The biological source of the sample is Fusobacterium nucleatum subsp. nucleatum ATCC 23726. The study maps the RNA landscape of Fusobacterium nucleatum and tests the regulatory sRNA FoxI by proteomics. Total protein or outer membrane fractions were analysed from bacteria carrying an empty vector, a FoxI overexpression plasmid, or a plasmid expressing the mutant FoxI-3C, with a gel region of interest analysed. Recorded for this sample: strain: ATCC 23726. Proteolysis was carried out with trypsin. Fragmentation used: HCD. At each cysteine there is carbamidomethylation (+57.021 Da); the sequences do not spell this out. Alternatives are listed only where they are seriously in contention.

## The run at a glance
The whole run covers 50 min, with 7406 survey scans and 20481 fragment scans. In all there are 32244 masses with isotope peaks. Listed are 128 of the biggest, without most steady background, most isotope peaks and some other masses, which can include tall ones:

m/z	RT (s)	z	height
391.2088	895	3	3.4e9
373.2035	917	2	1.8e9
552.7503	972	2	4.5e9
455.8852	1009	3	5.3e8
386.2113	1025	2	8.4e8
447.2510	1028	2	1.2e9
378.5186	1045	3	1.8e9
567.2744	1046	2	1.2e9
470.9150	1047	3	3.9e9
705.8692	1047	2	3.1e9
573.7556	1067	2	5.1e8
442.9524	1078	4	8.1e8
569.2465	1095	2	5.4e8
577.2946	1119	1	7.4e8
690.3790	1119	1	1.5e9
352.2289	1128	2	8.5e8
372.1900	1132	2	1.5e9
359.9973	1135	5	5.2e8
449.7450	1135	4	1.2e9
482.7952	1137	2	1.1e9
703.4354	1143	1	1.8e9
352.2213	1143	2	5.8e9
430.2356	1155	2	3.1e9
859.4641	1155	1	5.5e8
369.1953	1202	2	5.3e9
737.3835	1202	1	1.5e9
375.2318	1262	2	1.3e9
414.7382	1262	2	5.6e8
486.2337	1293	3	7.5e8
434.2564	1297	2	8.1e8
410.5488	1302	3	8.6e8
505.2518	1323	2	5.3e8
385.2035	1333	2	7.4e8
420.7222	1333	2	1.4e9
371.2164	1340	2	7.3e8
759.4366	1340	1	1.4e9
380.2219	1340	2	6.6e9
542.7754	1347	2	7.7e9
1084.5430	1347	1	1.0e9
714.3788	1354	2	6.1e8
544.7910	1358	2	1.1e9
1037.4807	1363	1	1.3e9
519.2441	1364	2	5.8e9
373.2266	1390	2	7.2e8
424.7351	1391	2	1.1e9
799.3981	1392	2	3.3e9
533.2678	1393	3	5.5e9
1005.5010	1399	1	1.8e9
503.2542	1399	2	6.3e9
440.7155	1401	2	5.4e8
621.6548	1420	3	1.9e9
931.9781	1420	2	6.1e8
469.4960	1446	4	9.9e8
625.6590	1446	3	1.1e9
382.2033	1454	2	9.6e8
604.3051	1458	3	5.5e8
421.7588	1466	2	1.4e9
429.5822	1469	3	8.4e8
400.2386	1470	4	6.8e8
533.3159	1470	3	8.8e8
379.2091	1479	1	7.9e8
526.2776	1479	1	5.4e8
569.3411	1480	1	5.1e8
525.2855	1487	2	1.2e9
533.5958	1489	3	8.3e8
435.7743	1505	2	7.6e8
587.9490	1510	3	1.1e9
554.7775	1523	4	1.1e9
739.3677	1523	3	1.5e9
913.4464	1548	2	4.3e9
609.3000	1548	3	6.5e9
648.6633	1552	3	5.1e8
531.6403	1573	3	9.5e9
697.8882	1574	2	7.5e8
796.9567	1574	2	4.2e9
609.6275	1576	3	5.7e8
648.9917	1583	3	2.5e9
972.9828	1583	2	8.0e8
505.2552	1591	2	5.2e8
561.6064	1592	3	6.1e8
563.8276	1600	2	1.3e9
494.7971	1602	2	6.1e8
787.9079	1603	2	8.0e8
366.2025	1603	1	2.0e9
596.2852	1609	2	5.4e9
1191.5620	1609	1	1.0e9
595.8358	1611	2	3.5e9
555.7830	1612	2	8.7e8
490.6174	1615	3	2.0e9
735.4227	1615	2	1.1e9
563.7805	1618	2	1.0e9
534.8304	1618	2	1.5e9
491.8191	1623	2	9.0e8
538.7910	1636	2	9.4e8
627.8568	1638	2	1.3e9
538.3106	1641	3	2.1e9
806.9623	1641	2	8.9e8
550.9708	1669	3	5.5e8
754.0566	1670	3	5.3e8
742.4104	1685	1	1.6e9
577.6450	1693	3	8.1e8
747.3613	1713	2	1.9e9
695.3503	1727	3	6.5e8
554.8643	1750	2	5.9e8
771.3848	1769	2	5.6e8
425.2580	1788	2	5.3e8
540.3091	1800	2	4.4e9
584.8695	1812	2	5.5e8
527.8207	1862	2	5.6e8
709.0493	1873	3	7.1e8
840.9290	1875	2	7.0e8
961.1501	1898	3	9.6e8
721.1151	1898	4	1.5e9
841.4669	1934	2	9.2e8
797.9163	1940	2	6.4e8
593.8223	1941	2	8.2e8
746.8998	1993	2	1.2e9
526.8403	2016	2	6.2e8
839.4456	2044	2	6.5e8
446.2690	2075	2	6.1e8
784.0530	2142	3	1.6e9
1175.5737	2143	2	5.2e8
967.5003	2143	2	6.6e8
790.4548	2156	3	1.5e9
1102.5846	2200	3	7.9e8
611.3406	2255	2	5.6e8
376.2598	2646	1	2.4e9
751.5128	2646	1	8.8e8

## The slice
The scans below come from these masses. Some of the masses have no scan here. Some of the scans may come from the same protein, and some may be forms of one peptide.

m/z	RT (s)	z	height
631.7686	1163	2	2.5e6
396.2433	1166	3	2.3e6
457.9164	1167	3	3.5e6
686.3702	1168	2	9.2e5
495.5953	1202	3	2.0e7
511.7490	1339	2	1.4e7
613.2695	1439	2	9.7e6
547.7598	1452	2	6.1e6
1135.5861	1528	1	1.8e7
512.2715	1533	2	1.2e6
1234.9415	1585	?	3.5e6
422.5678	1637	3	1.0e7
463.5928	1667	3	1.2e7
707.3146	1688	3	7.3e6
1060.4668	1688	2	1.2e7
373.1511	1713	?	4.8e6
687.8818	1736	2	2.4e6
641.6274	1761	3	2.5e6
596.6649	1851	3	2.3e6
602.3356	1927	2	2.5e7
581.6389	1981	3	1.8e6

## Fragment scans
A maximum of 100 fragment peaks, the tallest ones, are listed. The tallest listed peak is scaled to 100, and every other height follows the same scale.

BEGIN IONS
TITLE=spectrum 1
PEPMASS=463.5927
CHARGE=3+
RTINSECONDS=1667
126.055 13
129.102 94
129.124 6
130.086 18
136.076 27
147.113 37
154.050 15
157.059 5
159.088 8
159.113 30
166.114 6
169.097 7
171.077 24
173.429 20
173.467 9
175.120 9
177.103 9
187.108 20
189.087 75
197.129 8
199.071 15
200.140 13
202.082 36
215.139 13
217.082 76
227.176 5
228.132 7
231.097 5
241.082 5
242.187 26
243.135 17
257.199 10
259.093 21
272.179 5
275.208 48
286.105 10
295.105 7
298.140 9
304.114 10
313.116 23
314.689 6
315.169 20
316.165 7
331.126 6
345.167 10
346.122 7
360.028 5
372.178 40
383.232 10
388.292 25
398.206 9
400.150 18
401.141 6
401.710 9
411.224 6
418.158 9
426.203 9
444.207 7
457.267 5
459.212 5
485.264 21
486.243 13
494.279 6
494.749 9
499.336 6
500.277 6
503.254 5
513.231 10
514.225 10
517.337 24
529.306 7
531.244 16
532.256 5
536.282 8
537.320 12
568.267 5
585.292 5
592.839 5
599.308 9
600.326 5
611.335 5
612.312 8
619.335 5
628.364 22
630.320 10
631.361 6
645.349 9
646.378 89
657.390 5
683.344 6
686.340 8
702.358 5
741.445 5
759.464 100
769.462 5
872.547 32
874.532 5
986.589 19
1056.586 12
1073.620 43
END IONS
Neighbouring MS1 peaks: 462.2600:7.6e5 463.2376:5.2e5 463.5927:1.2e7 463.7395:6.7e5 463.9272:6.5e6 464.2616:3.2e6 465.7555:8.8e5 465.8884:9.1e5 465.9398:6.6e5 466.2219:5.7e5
What each peak is: 147.113 y1 +K; 275.208 y2 +K; 388.292 y3 +L; 517.337 y4 +E; 646.378 y5 +E; 759.464 y6 +L; 872.547 y7 +L; 986.589 y8 +N; 1073.620 y9 +S; 537.320 y9 2+; 645.349 y11 2+ +SE; 187.108 b2 +VS; 129.102 y1-H2O; 130.086 y1-NH3; 257.199 y2-H2O; 628.364 y5-H2O; 314.689 y5-H2O 2+; 741.445 y6-H2O; 1056.586 y9-NH3; 169.097 b2-H2O; 298.140 b3-H2O; 159.113 a2; 286.105 int SES-H2O; 304.114 int SES; 313.116 int ESN-H2O; 315.169 int SNL; 331.126 int ESN; 372.178 int LEE; 418.158 int SESN; 444.207 int ESNL; 485.264 int LLEE
Proposed sequence: VSESNLLEELKK
Confidence in the match: 95%
Protein: 4-hydroxy-3-methylbut-2-en-1-yl diphosphate synthase (flavodoxin) (ispG, Q8RG40)

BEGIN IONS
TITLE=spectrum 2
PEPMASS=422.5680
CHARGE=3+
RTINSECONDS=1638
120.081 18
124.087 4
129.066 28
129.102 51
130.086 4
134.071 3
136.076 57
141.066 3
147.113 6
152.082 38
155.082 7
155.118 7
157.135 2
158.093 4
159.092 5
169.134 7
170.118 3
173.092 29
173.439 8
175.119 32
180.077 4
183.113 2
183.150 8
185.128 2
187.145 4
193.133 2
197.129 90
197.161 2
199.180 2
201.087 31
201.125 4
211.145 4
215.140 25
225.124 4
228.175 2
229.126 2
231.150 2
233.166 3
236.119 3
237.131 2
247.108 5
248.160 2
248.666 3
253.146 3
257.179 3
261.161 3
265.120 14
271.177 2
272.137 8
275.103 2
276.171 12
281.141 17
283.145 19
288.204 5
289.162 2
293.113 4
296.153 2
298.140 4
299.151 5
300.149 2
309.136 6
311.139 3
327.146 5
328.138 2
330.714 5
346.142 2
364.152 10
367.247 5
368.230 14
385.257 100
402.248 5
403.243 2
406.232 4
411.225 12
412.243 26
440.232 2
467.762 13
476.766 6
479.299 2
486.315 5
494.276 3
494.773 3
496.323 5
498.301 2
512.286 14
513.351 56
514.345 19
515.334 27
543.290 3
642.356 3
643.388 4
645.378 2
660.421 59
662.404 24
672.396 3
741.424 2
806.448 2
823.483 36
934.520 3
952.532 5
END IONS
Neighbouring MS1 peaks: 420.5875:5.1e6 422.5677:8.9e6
What each peak is: 175.119 y1 +R; 288.204 y2 +I; 385.257 y3 +P; 193.133 y3 2+; 513.351 y4 +K; 257.179 y4 2+; 660.421 y5 +F; 330.714 y5 2+; 823.483 y6 +Y; 412.243 y6 2+; 952.532 y7 +E; 476.766 y7 2+; 512.286 y8 2+ +A; 158.093 y1-NH3; 271.177 y2-NH3; 367.247 y3-H2O; 368.230 y3-NH3; 496.323 y4-NH3; 248.666 y4-NH3 2+; 643.388 y5-NH3; 934.520 y7-H2O; 467.762 y7-H2O 2+; 225.124 b2-H2O; 215.140 a2; 157.135 int IA-CO; 173.092 int AE-CO; 183.150 int PI-CO; 185.128 int IA; 201.087 int AE; 211.145 int PI; 265.120 int EY-CO; 275.103 int EY-H2O; 276.171 int FK; 283.145 int YF-CO; 293.113 int EY; 311.139 int YF; 346.142 int AEY-H2O; 364.152 int AEY; 120.081 imm F; 136.076 imm Y
Proposed sequence: EIAEYFKPIR
Confidence in the match: 99%
Protein: HMGL-like protein (oadA, D5RB19)

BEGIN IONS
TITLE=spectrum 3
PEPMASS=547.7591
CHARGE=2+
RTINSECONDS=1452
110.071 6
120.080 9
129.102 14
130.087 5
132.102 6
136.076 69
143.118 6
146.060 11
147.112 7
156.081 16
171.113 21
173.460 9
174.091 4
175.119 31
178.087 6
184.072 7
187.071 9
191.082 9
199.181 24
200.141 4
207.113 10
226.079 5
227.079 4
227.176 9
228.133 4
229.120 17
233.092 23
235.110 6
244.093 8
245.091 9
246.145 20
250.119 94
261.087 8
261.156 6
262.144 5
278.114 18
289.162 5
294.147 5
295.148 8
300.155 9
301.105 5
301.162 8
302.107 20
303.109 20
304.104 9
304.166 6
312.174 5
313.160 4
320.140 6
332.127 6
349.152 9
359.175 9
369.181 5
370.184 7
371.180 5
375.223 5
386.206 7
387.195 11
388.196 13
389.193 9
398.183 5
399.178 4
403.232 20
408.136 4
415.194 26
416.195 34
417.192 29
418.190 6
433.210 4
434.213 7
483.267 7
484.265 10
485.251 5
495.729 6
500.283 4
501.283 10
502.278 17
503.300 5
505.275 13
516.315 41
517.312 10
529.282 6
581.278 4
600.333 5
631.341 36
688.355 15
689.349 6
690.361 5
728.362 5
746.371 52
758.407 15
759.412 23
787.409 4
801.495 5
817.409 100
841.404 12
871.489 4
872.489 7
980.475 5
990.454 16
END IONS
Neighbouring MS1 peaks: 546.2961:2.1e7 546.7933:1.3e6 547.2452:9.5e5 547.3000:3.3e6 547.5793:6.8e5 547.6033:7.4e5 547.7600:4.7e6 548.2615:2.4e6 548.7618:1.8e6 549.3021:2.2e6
What each peak is: 175.119 y1 +R; 304.166 y2 +E; 403.232 y3 +V; 516.315 y4 +I; 631.341 y5 +D; 746.371 y6 +D; 817.409 y7 +A; 980.475 y8 +Y; 278.114 b2 +NY; 349.152 b3 +A; 386.206 y3-NH3; 728.362 y6-H2O; 261.087 b2-NH3; 332.127 b3-NH3; 250.119 a2; 136.076 imm Y
Proposed sequence: NYADDIVER
Confidence in the match: 99%
Protein: HMGL-like protein (oadA, D5RB19)

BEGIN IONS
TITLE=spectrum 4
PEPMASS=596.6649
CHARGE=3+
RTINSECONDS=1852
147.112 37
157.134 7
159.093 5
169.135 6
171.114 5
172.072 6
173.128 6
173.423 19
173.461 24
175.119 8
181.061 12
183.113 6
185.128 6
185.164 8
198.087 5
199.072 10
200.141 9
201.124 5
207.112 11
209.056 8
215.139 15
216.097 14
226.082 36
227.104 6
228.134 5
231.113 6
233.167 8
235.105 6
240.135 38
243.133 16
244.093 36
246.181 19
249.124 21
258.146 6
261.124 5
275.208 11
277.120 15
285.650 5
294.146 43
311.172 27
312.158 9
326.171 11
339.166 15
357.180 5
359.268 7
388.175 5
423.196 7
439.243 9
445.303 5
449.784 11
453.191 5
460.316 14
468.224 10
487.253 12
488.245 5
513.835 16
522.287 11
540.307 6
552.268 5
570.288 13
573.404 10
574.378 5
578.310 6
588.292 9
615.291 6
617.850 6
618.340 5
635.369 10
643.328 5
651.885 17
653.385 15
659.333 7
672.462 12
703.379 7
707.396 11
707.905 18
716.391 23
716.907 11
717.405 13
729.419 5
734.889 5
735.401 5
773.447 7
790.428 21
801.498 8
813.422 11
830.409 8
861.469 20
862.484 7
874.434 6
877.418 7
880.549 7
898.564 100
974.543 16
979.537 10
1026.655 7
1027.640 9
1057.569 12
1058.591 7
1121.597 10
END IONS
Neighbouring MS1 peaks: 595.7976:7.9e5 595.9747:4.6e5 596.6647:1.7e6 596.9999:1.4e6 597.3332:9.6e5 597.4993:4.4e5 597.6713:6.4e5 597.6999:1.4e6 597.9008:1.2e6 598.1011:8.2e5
What each peak is: 147.112 y1 +K; 246.181 y2 +V; 359.268 y3 +L; 460.316 y4 +T; 573.404 y5 +L; 672.462 y6 +V; 801.498 y7 +E; 898.564 y8 +P; 449.784 y8 2+; 1026.655 y9 +K; 513.835 y9 2+; 651.885 y11 2+ +FE; 244.093 b2 +EN; 357.180 b3 +I; 880.549 y8-H2O; 707.396 y12-H2O 2+; 707.905 y12-NH3 2+; 226.082 b2-H2O; 339.166 b3-H2O; 216.097 a2; 326.171 int PEV; 653.385 int PEVLTL
Proposed sequence: ENIEFEKPEVLTLVK
Confidence in the match: 99%
Protein: Polyribonucleotide nucleotidyltransferase (pnp, Q8RIA1)

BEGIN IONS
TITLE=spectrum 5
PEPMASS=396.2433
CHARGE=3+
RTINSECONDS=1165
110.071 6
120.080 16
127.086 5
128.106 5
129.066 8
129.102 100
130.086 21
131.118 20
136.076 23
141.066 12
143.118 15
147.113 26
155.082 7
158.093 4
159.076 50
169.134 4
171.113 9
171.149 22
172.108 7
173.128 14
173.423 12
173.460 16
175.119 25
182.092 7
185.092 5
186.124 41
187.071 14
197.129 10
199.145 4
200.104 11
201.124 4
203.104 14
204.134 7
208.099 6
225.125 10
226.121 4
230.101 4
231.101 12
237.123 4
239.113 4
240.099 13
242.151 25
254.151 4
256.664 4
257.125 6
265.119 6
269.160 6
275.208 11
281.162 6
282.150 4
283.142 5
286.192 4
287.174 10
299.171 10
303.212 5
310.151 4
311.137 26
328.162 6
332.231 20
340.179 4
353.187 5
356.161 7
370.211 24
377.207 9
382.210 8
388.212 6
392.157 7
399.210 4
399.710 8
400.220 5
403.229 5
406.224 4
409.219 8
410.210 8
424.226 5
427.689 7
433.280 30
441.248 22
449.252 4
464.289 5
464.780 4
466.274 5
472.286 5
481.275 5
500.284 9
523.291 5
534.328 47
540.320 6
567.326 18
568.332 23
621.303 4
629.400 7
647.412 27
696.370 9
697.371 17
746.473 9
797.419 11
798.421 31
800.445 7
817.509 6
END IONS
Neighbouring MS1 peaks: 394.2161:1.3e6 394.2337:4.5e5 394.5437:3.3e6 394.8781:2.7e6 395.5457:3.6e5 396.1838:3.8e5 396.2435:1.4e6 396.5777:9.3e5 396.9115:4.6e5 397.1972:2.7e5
What each peak is: 147.113 y1 +K; 275.208 y2 +K; 332.231 y3 +G; 433.280 y4 +T; 534.328 y5 +T; 647.412 y6 +L; 746.473 y7 +V; 817.509 y8 +A; 242.151 b2 +LQ; 370.211 b3 +Q; 441.248 b4 +A; 540.320 b5 +V; 129.102 y1-H2O; 130.086 y1-NH3; 629.400 y6-H2O; 464.289 y9-H2O 2+; 464.780 y9-NH3 2+; 225.125 b2-NH3; 353.187 b3-NH3; 424.226 b4-NH3; 523.291 b5-NH3; 269.160 int TGK-H2O; 287.174 int TGK; 299.171 int QAV; 328.162 int QQA
Proposed sequence: LQQAVLTTGKK
Confidence in the match: 99%
Protein: Polyribonucleotide nucleotidyltransferase (pnp, Q8RIA1)

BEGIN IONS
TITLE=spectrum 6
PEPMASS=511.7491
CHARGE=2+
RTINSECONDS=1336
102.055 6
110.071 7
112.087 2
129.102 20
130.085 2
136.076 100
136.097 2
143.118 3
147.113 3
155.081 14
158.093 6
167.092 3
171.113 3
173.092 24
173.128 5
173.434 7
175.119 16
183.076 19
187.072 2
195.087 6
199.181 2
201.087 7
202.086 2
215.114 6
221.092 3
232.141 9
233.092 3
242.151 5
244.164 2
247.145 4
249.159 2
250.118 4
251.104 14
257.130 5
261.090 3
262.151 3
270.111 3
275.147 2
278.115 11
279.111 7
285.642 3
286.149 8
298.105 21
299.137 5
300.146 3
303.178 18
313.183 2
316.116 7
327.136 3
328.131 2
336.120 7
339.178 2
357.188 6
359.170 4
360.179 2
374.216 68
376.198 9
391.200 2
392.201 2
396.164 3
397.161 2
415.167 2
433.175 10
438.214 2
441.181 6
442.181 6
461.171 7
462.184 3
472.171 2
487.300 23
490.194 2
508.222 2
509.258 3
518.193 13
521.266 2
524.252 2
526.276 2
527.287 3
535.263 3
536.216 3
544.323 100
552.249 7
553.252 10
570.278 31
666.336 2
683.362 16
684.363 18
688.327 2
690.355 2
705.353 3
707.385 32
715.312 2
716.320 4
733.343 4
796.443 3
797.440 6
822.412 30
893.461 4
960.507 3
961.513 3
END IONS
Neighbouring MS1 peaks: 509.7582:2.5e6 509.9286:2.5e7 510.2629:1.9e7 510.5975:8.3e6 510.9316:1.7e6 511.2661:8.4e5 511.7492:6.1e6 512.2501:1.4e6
What each peak is: 175.119 y1 +R; 232.141 y2 +G; 303.178 y3 +A; 374.216 y4 +A; 487.300 y5 +I; 544.323 y6 +G; 707.385 y7 +Y; 822.412 y8 +D; 201.087 b2 +EA; 316.116 b3 +D; 158.093 y1-NH3; 215.114 y2-NH3; 286.149 y3-NH3; 357.188 y4-NH3; 690.355 y7-NH3; 183.076 b2-H2O; 298.105 b3-H2O; 461.171 b4-H2O; 518.193 b5-H2O; 102.055 a1; 173.092 a2; 143.118 int GI-CO; 171.113 int GI; 187.072 int AD; 221.092 int YG; 242.151 int GIA; 336.120 int DYG; 112.087 imm R-NH3; 136.076 imm Y
Proposed sequence: EADYGIAAGR
Confidence in the match: 99%
Protein: 4-hydroxy-3-methylbut-2-en-1-yl diphosphate synthase (flavodoxin) (ispG, Q8RG40)

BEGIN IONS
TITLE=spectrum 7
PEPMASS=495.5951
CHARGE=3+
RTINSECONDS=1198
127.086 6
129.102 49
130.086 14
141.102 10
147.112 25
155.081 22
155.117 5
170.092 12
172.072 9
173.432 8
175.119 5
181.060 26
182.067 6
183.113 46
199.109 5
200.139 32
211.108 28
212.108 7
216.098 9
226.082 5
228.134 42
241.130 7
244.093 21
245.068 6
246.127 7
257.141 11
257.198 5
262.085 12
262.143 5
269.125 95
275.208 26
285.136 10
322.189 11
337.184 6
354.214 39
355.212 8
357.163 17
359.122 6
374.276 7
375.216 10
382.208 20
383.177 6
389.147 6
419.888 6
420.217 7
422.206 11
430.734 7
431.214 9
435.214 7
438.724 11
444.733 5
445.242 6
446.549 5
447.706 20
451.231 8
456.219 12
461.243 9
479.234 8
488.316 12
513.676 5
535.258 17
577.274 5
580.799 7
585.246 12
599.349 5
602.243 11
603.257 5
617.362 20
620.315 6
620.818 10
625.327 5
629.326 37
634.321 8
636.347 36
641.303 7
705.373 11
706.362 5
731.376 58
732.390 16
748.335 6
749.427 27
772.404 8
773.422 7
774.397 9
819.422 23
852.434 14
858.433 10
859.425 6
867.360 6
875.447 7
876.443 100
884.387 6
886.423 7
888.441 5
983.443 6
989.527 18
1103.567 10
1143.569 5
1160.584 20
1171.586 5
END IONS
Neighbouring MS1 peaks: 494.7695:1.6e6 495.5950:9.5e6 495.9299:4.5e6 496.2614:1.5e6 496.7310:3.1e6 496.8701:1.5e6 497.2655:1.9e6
What each peak is: 147.112 y1 +K; 275.208 y2 +K; 374.276 y3 +V; 488.316 y4 +N; 617.362 y5 +E; 732.390 y6 +D; 819.422 y7 +S; 876.443 y8 +G; 438.724 y8 2+; 989.527 y9 +I; 1103.567 y10 +N; 1160.584 y11 +G; 580.799 y11 2+; 629.326 y12 2+ +P; 419.888 y12 3+; 228.134 b2 +IN; 382.208 b4 +PG; 129.102 y1-H2O; 130.086 y1-NH3; 257.198 y2-H2O; 599.349 y5-H2O; 858.433 y8-H2O; 1143.569 y11-NH3; 620.315 y12-H2O 2+; 620.818 y12-NH3 2+; 211.108 b2-NH3; 200.139 a2; 354.214 a4; 269.125 int NPG; 359.122 int DEN
Proposed sequence: INPGNIGSDENVKK
Confidence in the match: 99%
Protein: 4-hydroxy-3-methylbut-2-en-1-yl diphosphate synthase (flavodoxin) (ispG, Q8RG40)

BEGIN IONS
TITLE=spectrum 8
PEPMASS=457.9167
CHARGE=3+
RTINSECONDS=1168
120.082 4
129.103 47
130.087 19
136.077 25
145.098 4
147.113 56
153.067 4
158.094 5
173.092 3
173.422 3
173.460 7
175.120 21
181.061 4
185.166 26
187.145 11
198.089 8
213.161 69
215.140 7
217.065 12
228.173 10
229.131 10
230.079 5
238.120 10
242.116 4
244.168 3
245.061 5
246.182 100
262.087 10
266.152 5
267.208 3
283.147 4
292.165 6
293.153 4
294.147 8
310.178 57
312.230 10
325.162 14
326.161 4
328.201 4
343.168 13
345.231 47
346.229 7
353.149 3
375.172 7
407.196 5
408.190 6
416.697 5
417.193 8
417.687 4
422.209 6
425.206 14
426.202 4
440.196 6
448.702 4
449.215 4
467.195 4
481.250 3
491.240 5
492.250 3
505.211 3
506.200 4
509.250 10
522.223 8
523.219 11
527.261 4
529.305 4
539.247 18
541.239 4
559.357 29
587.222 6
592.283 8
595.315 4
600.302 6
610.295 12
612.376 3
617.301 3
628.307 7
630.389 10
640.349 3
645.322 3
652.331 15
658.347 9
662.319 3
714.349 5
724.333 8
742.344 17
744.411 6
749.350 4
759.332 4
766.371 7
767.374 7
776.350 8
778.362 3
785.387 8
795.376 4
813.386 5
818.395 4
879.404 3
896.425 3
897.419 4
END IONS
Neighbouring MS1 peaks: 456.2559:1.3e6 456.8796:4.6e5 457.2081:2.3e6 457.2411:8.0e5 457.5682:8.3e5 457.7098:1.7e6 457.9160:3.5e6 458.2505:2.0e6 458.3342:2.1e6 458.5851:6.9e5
What each peak is: 175.120 y1 +R; 345.231 y3 +VA; 559.357 y5 +TL; 630.389 y6 +A; 343.168 b3 +EGR; 527.261 b5 +PS; 628.307 b6 +T; 742.344 b7 +N; 813.386 b8 +A; 407.196 b8 2+; 158.094 y1-NH3; 229.131 y2-NH3; 328.201 y3-NH3; 612.376 y6-H2O; 325.162 b3-H2O; 422.209 b4-H2O; 509.250 b5-H2O; 610.295 b6-H2O; 724.333 b7-H2O; 795.376 b8-H2O; 896.425 b9-H2O; 897.419 b9-NH3; 449.215 b9-NH3 2+; 714.349 a7; 785.387 a8
Proposed sequence: EGRPSTNATLVAR
Confidence in the match: 99%
Protein: Polyribonucleotide nucleotidyltransferase (pnp, Q8RIA1)

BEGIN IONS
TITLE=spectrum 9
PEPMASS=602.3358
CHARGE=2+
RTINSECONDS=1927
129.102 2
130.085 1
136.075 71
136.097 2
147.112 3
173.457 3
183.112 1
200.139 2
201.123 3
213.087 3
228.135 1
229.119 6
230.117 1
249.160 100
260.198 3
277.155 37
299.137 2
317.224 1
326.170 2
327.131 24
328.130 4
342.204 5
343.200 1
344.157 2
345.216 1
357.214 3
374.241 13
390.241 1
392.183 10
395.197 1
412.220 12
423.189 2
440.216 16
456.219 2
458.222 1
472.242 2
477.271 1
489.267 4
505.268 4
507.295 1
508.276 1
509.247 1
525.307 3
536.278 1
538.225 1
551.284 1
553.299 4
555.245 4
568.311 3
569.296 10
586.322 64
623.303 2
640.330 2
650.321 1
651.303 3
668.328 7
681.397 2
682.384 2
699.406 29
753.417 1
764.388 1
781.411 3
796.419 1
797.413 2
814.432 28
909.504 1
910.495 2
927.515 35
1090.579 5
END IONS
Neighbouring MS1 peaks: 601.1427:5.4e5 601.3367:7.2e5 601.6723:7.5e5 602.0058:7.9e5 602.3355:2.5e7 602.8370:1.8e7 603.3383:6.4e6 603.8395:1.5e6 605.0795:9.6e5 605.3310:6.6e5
What each peak is: 147.112 y1 +K; 260.198 y2 +I; 374.241 y3 +N; 489.267 y4 +D; 586.322 y5 +P; 699.406 y6 +L; 814.432 y7 +D; 927.515 y8 +L; 1090.579 y9 +Y; 277.155 b2 +LY; 390.241 b3 +L; 505.268 b4 +D; 129.102 y1-H2O; 130.085 y1-NH3; 357.214 y3-NH3; 472.242 y4-NH3; 568.311 y5-H2O; 569.296 y5-NH3; 681.397 y6-H2O; 682.384 y6-NH3; 796.419 y7-H2O; 797.413 y7-NH3; 909.504 y8-H2O; 910.495 y8-NH3; 249.160 a2; 477.271 a4; 200.139 int NI-CO; 201.123 int LD-CO; 213.087 int PD; 228.135 int NI; 229.119 int LD; 326.170 int DLP; 327.131 int PDN; 342.204 int LDL; 392.183 int YLD; 440.216 int LPDN; 136.075 imm Y
Proposed sequence: LYLDLPDNIK
Confidence in the match: 99%
Protein: Uncharacterized protein (HMPREF0397_1798, D5RF13)

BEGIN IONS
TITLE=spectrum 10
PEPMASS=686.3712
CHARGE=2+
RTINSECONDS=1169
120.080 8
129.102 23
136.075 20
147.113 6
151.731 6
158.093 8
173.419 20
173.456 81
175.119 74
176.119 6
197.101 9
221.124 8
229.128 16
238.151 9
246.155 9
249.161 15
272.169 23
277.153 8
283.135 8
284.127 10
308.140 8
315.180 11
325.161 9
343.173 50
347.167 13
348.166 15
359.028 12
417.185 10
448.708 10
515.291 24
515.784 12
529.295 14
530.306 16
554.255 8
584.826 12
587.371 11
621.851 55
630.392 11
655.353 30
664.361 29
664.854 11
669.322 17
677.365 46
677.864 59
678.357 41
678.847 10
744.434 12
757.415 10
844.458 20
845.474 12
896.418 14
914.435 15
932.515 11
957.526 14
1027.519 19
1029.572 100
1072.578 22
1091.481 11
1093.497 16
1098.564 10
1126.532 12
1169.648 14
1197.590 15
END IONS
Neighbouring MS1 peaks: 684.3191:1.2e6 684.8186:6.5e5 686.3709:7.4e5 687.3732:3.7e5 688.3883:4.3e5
The same neutral mass as scan 8, at another charge and at about the same time. Shared peaks include scan 8's b3, y1 and y6.
What each peak is: 175.119 y1 +R; 246.155 y2 +A; 630.392 y6; 744.434 y7 +N; 845.474 y8 +T; 932.515 y9 +S; 1029.572 y10 +P; 515.291 y10 2+; 621.851 y12 2+ +GR; 343.173 b3 +EGR; 914.435 b9; 1027.519 b10 +L; 158.093 y1-NH3; 229.128 y2-NH3; 584.826 y11-NH3 2+; 325.161 b3-H2O; 896.418 b9-H2O; 448.708 b9-H2O 2+; 315.180 a3; 677.365 precursor-H2O 2+; 677.864 precursor-NH3 2+
Proposed sequence: EGRPSTNATLVAR
Confidence in the match: 99%
Protein: Polyribonucleotide nucleotidyltransferase (pnp, Q8RIA1)

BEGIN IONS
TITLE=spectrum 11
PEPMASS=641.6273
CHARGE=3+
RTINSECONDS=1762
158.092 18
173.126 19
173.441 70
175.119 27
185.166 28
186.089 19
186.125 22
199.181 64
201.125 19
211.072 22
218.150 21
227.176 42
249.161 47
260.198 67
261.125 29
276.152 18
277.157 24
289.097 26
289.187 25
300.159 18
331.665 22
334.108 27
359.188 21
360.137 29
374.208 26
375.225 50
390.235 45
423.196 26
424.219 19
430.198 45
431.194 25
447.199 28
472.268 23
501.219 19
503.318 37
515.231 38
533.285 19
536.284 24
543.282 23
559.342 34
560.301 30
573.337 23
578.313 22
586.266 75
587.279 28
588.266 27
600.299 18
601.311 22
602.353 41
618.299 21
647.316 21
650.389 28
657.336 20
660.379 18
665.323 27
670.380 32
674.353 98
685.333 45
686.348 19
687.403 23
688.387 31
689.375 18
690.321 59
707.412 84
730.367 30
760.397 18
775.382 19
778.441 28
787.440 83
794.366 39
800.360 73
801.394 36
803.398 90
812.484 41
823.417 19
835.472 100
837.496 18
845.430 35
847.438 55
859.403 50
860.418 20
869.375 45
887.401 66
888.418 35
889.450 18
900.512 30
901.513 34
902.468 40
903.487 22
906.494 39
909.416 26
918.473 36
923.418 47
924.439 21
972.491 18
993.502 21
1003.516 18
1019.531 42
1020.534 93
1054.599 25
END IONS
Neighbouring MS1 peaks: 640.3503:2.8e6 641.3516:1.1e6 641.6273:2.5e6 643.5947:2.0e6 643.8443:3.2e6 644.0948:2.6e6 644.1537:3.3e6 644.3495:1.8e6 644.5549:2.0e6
What each peak is: 276.152 y2 +EK; 423.196 y3 +M(ox); 536.284 y4 +L; 665.323 y5 +E; 794.366 y6 +E; 923.418 y7 +E; 515.231 b4; 586.266 b5 +A; 685.333 b6 +V; 800.360 b7 +D; 887.401 b8 +S; 647.316 y5-H2O; 730.367 y6-CH4SO; 869.375 b8-H2O; 657.336 a6; 859.403 a8
Proposed sequence: NREDAVDSLEEELM(ox)EK
Confidence in the match: 90%
Protein: Polyribonucleotide nucleotidyltransferase (pnp, Q8RIA1)

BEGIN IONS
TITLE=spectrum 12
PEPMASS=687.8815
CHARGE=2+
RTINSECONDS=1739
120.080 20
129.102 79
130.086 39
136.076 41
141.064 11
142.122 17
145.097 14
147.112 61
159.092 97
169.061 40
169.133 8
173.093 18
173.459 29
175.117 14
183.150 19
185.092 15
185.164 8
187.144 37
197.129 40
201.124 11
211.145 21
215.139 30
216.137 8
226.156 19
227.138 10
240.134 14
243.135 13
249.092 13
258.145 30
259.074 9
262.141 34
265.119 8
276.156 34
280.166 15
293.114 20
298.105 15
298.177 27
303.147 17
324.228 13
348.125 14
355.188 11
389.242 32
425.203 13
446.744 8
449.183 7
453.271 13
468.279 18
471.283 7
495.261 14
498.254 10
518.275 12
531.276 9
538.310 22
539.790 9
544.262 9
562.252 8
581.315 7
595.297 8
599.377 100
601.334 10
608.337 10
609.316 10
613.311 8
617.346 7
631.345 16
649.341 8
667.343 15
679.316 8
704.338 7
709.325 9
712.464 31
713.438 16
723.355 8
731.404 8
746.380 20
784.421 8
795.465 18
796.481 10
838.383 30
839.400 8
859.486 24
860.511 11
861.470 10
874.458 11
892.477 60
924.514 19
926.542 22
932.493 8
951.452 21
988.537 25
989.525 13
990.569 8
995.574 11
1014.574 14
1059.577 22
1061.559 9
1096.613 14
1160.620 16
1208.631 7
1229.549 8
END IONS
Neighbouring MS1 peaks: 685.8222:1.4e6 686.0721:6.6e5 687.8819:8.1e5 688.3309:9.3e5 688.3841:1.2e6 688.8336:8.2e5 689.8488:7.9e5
What each peak is: 147.112 y1 +K; 276.156 y2 +E; 389.242 y3 +I; 599.377 y5 +PI; 712.464 y6 +L; 859.486 y7 +M(ox); 988.537 y8 +E; 1059.577 y9 +A; 1160.620 y10 +T; 631.345 y11 2+ +T; 215.139 b2 +LT; 129.102 y1-H2O; 130.086 y1-NH3; 258.145 y2-H2O; 995.574 y9-CH4SO; 197.129 b2-H2O; 298.177 b3-H2O; 498.254 b5-H2O; 187.144 a2; 324.228 int LPI; 348.125 int AEM(ox); 453.271 int PIIE
Proposed sequence: LTTAEM(ox)LPIIEK
Confidence in the match: 99%
Protein: HMGL-like protein (oadA, D5RB19)

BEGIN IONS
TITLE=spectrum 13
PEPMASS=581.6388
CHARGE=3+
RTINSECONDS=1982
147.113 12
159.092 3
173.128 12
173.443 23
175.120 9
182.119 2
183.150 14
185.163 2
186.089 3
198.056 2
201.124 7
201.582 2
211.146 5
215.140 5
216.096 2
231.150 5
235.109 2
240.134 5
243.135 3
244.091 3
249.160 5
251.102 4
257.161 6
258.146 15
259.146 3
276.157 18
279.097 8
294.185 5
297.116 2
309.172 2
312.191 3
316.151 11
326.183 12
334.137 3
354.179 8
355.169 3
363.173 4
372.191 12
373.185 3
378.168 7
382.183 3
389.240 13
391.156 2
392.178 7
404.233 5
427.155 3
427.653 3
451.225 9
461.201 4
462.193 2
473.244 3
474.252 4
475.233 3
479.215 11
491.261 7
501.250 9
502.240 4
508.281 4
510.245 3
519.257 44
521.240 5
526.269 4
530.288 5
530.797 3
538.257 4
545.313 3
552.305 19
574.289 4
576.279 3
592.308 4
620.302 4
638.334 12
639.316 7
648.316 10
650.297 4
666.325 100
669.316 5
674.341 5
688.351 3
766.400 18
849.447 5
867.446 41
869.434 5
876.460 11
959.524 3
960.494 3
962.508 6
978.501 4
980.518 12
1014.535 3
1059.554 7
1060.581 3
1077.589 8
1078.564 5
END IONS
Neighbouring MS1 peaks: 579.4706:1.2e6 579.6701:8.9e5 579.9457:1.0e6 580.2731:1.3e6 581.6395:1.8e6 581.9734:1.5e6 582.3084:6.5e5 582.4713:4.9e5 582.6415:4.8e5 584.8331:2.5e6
What each peak is: 147.113 y1 +K; 276.157 y2 +E; 389.240 y3 +I; 552.305 y4 +Y; 766.400 y6 +VD; 867.446 y7 +T; 1077.589 y9 +PL; 257.161 b3 +KGA; 372.191 b4 +D; 519.257 b5 +F; 666.325 b6 +F; 876.460 b8 +PL; 258.146 y2-H2O; 650.297 y5-NH3; 849.447 y7-H2O; 240.134 b3-NH3; 354.179 b4-H2O; 501.250 b5-H2O; 648.316 b6-H2O; 373.185 b7-H2O 2+; 960.494 b9-NH3; 1059.554 b10-NH3; 530.288 b10-NH3 2+; 491.261 a5; 638.334 a6; 173.128 int TV-CO; 183.150 int PL-CO; 201.124 int TV; 211.146 int PL; 215.140 int LT; 243.135 int IE; 244.091 int GAD; 251.102 int DY-CO; 279.097 int DY; 312.191 int PLT; 316.151 int TVD; 378.168 int VDY; 479.215 int TVDY
Proposed sequence: KGADFFPLTVDYIEK
Confidence in the match: 99%
Protein: Polyribonucleotide nucleotidyltransferase (pnp, Q8RIA1)

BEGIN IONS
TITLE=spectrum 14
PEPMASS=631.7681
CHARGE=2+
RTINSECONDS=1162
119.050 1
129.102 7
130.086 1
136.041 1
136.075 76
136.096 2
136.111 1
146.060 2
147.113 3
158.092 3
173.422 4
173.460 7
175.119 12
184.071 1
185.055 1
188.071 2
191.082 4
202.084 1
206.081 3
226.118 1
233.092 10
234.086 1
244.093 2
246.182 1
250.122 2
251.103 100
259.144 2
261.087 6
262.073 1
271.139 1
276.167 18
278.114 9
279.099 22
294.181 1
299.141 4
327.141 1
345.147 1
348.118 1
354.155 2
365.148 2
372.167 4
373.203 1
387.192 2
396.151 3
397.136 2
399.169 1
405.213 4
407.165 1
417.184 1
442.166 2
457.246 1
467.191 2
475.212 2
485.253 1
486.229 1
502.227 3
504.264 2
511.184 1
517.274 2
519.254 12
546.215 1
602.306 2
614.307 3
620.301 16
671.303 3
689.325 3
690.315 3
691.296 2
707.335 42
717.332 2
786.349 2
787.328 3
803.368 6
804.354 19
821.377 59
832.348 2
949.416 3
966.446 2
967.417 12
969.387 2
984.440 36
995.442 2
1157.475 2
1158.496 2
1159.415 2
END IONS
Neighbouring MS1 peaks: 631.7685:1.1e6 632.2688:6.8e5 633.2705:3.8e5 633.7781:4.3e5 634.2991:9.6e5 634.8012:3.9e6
What each peak is: 175.119 y1 +R; 276.167 y2 +T; 405.213 y3 +E; 519.254 y4 +N; 620.301 y5 +T; 707.335 y6 +S; 821.377 y7 +N; 984.440 y8 +Y; 279.099 b2 +DY; 442.166 b3 +Y; 158.092 y1-NH3; 259.144 y2-NH3; 502.227 y4-NH3; 689.325 y6-H2O; 803.368 y7-H2O; 804.354 y7-NH3; 967.417 y8-NH3; 261.087 b2-H2O; 251.103 a2; 184.071 int NS-H2O; 202.084 int NS; 244.093 int NE; 278.114 int YN; 365.148 int YNS; 136.075 imm Y
Proposed sequence: DYYNSTNETR
Confidence in the match: 99%
Protein: Uncharacterized protein (HMPREF0397_1798, D5RF13)

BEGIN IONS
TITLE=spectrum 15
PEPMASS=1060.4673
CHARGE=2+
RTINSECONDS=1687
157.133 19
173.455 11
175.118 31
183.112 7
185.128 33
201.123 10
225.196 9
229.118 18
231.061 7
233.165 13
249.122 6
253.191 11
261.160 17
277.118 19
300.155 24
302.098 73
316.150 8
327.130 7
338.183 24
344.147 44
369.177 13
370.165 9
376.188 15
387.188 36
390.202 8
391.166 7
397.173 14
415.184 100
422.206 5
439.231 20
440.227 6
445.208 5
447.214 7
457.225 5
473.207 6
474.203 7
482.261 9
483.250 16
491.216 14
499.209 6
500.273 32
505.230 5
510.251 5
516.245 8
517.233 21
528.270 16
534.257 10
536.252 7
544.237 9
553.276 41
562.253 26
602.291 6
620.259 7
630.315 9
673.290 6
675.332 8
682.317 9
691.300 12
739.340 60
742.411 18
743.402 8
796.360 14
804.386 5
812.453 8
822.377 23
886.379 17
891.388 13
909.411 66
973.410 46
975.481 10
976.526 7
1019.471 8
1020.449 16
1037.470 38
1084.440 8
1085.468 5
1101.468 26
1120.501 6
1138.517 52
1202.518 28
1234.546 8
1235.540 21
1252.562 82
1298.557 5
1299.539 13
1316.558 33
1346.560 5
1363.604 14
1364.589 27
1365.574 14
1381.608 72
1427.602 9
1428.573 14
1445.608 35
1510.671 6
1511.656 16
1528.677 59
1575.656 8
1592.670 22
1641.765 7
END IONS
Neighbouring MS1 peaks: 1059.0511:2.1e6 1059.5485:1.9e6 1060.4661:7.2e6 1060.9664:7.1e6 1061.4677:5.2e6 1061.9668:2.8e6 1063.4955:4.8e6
What each peak is: 175.118 y1 +R; 338.183 y2 +Y; 439.231 y3 +T; 553.276 y4 +N; 682.317 y5 +E; 739.340 y6 +G; 886.379 y7 +M(ox); 973.410 y8 +S; 1101.468 y9 +Q; 1202.518 y10 +T; 1316.558 y11 +N; 1445.608 y12 +E; 1592.670 y13 +F; 185.128 b2 +IA; 300.155 b3 +D; 415.184 b4 +D; 528.270 b5 +L; 675.332 b6 +F; 804.386 b7 +E; 1019.471 b9 +NT; 1234.546 b11 +QS; 1381.608 b12 +M(ox); 422.206 y3-NH3; 536.252 y4-NH3; 822.377 y7-CH4SO; 909.411 y8-CH4SO; 1037.470 y9-CH4SO; 1084.440 y9-NH3; 1138.517 y10-CH4SO; 1252.562 y11-CH4SO; 1298.557 y11-H2O; 1299.539 y11-NH3; 1427.602 y12-H2O; 1428.573 y12-NH3; 1528.677 y13-CH4SO; 1575.656 y13-NH3; 1641.765 y14-CH4SO; 397.173 b4-H2O; 510.251 b5-H2O; 1363.604 b12-H2O; 1364.589 b12-NH3; 157.133 a2; 387.188 a4; 500.273 a5; 201.123 int DL-CO; 229.118 int DL; 231.061 int DD; 233.165 int LF-CO; 249.122 int FE-CO; 261.160 int LF; 277.118 int FE; 302.098 int ADD; 344.147 int DDL; 376.188 int DLF; 390.202 int LFE; 391.166 int FEN; 491.216 int DDLF; 505.230 int DLFE
Proposed sequence: IADDLFENTQSM(ox)GENTYR
Confidence in the match: 99%
Protein: Uncharacterized protein (HMPREF0397_1798, D5RF13)

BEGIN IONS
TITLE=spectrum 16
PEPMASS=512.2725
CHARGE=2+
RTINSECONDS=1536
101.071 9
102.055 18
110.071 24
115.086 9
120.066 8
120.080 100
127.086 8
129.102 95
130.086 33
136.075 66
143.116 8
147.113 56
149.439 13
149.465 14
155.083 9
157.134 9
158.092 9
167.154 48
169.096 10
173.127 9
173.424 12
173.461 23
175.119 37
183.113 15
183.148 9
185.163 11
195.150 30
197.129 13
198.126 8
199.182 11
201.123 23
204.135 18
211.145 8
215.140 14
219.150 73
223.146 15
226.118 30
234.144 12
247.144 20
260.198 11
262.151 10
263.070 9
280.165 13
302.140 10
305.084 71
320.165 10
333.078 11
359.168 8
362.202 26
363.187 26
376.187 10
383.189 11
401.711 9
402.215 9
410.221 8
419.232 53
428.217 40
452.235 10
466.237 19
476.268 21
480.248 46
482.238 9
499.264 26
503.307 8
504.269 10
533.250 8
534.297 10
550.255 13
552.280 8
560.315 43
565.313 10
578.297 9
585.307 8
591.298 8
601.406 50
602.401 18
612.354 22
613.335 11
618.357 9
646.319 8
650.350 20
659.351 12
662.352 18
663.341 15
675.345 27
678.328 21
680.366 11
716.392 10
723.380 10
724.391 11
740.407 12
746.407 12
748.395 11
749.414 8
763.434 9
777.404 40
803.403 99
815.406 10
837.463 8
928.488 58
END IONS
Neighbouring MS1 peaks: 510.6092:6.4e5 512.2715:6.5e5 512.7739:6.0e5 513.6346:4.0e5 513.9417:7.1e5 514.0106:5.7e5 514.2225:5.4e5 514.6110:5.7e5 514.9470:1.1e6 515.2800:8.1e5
What each peak is: 147.113 y1 +K; 363.187 y3 +SE; 476.268 y4 +I; 591.298 y5 +D; 678.328 y6 +S; 777.404 y7 +V; 247.144 b2 +FV; 748.395 b7; 129.102 y1-H2O; 130.086 y1-NH3; 219.150 a2; 102.055 imm E; 120.080 imm F
Proposed sequence: FVVSDISEK
Confidence in the match: 99%
Protein: Peptidase S8/S53 domain-containing protein (HMPREF0397_1983, D5RFJ8)

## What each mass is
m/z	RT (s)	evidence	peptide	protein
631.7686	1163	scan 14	DYYNSTNETR	Uncharacterized protein (D5RF13)
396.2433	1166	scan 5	LQQAVLTTGKK	pnp
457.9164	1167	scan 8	EGRPSTNATLVAR	pnp
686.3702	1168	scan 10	EGRPSTNATLVAR	pnp
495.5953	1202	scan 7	INPGNIGSDENVKK	ispG
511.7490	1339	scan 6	EADYGIAAGR	ispG
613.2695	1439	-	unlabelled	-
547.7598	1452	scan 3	NYADDIVER	oadA
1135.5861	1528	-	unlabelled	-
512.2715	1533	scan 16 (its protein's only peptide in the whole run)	FVVSDISEK	Peptidase S8/S53 domain-containing protein (D5RFJ8) (rests on one peptide)
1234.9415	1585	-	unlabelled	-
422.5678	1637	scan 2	EIAEYFKPIR	oadA
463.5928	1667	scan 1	VSESNLLEELKK	ispG
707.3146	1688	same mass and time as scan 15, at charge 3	IADDLFENTQSM(ox)GENTYR	Uncharacterized protein (D5RF13)
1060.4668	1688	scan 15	IADDLFENTQSM(ox)GENTYR	Uncharacterized protein (D5RF13)
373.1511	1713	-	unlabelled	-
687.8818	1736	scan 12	LTTAEM(ox)LPIIEK	oadA
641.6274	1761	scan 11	NREDAVDSLEEELM(ox)EK	pnp
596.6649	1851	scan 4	ENIEFEKPEVLTLVK	pnp
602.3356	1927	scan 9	LYLDLPDNIK	Uncharacterized protein (D5RF13)
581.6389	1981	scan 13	KGADFFPLTVDYIEK	pnp

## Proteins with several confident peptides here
- Scans 1, 6 and 7: 3 peptides of 4-hydroxy-3-methylbut-2-en-1-yl diphosphate synthase (flavodoxin) (ispG, Q8RG40). These scans cover residues 100-113, 308-317 and 332-343 of its 354 residues.
- Scans 2, 3 and 12: 3 peptides of HMGL-like protein (oadA, D5RB19). These scans cover residues 23-34, 92-100 and 265-274 of its 448 residues.
- Scans 4, 5, 8, 10, 11 and 13: 5 peptides of Polyribonucleotide nucleotidyltransferase (pnp, Q8RIA1). These scans cover residues 56-70, 85-97, 233-247 and 258-284 of its 703 residues.
- Scans 9, 14 and 15: 3 peptides of Uncharacterized protein (HMPREF0397_1798, D5RF13). These scans cover residues 89-98, 106-115 and 135-152 of its 364 residues.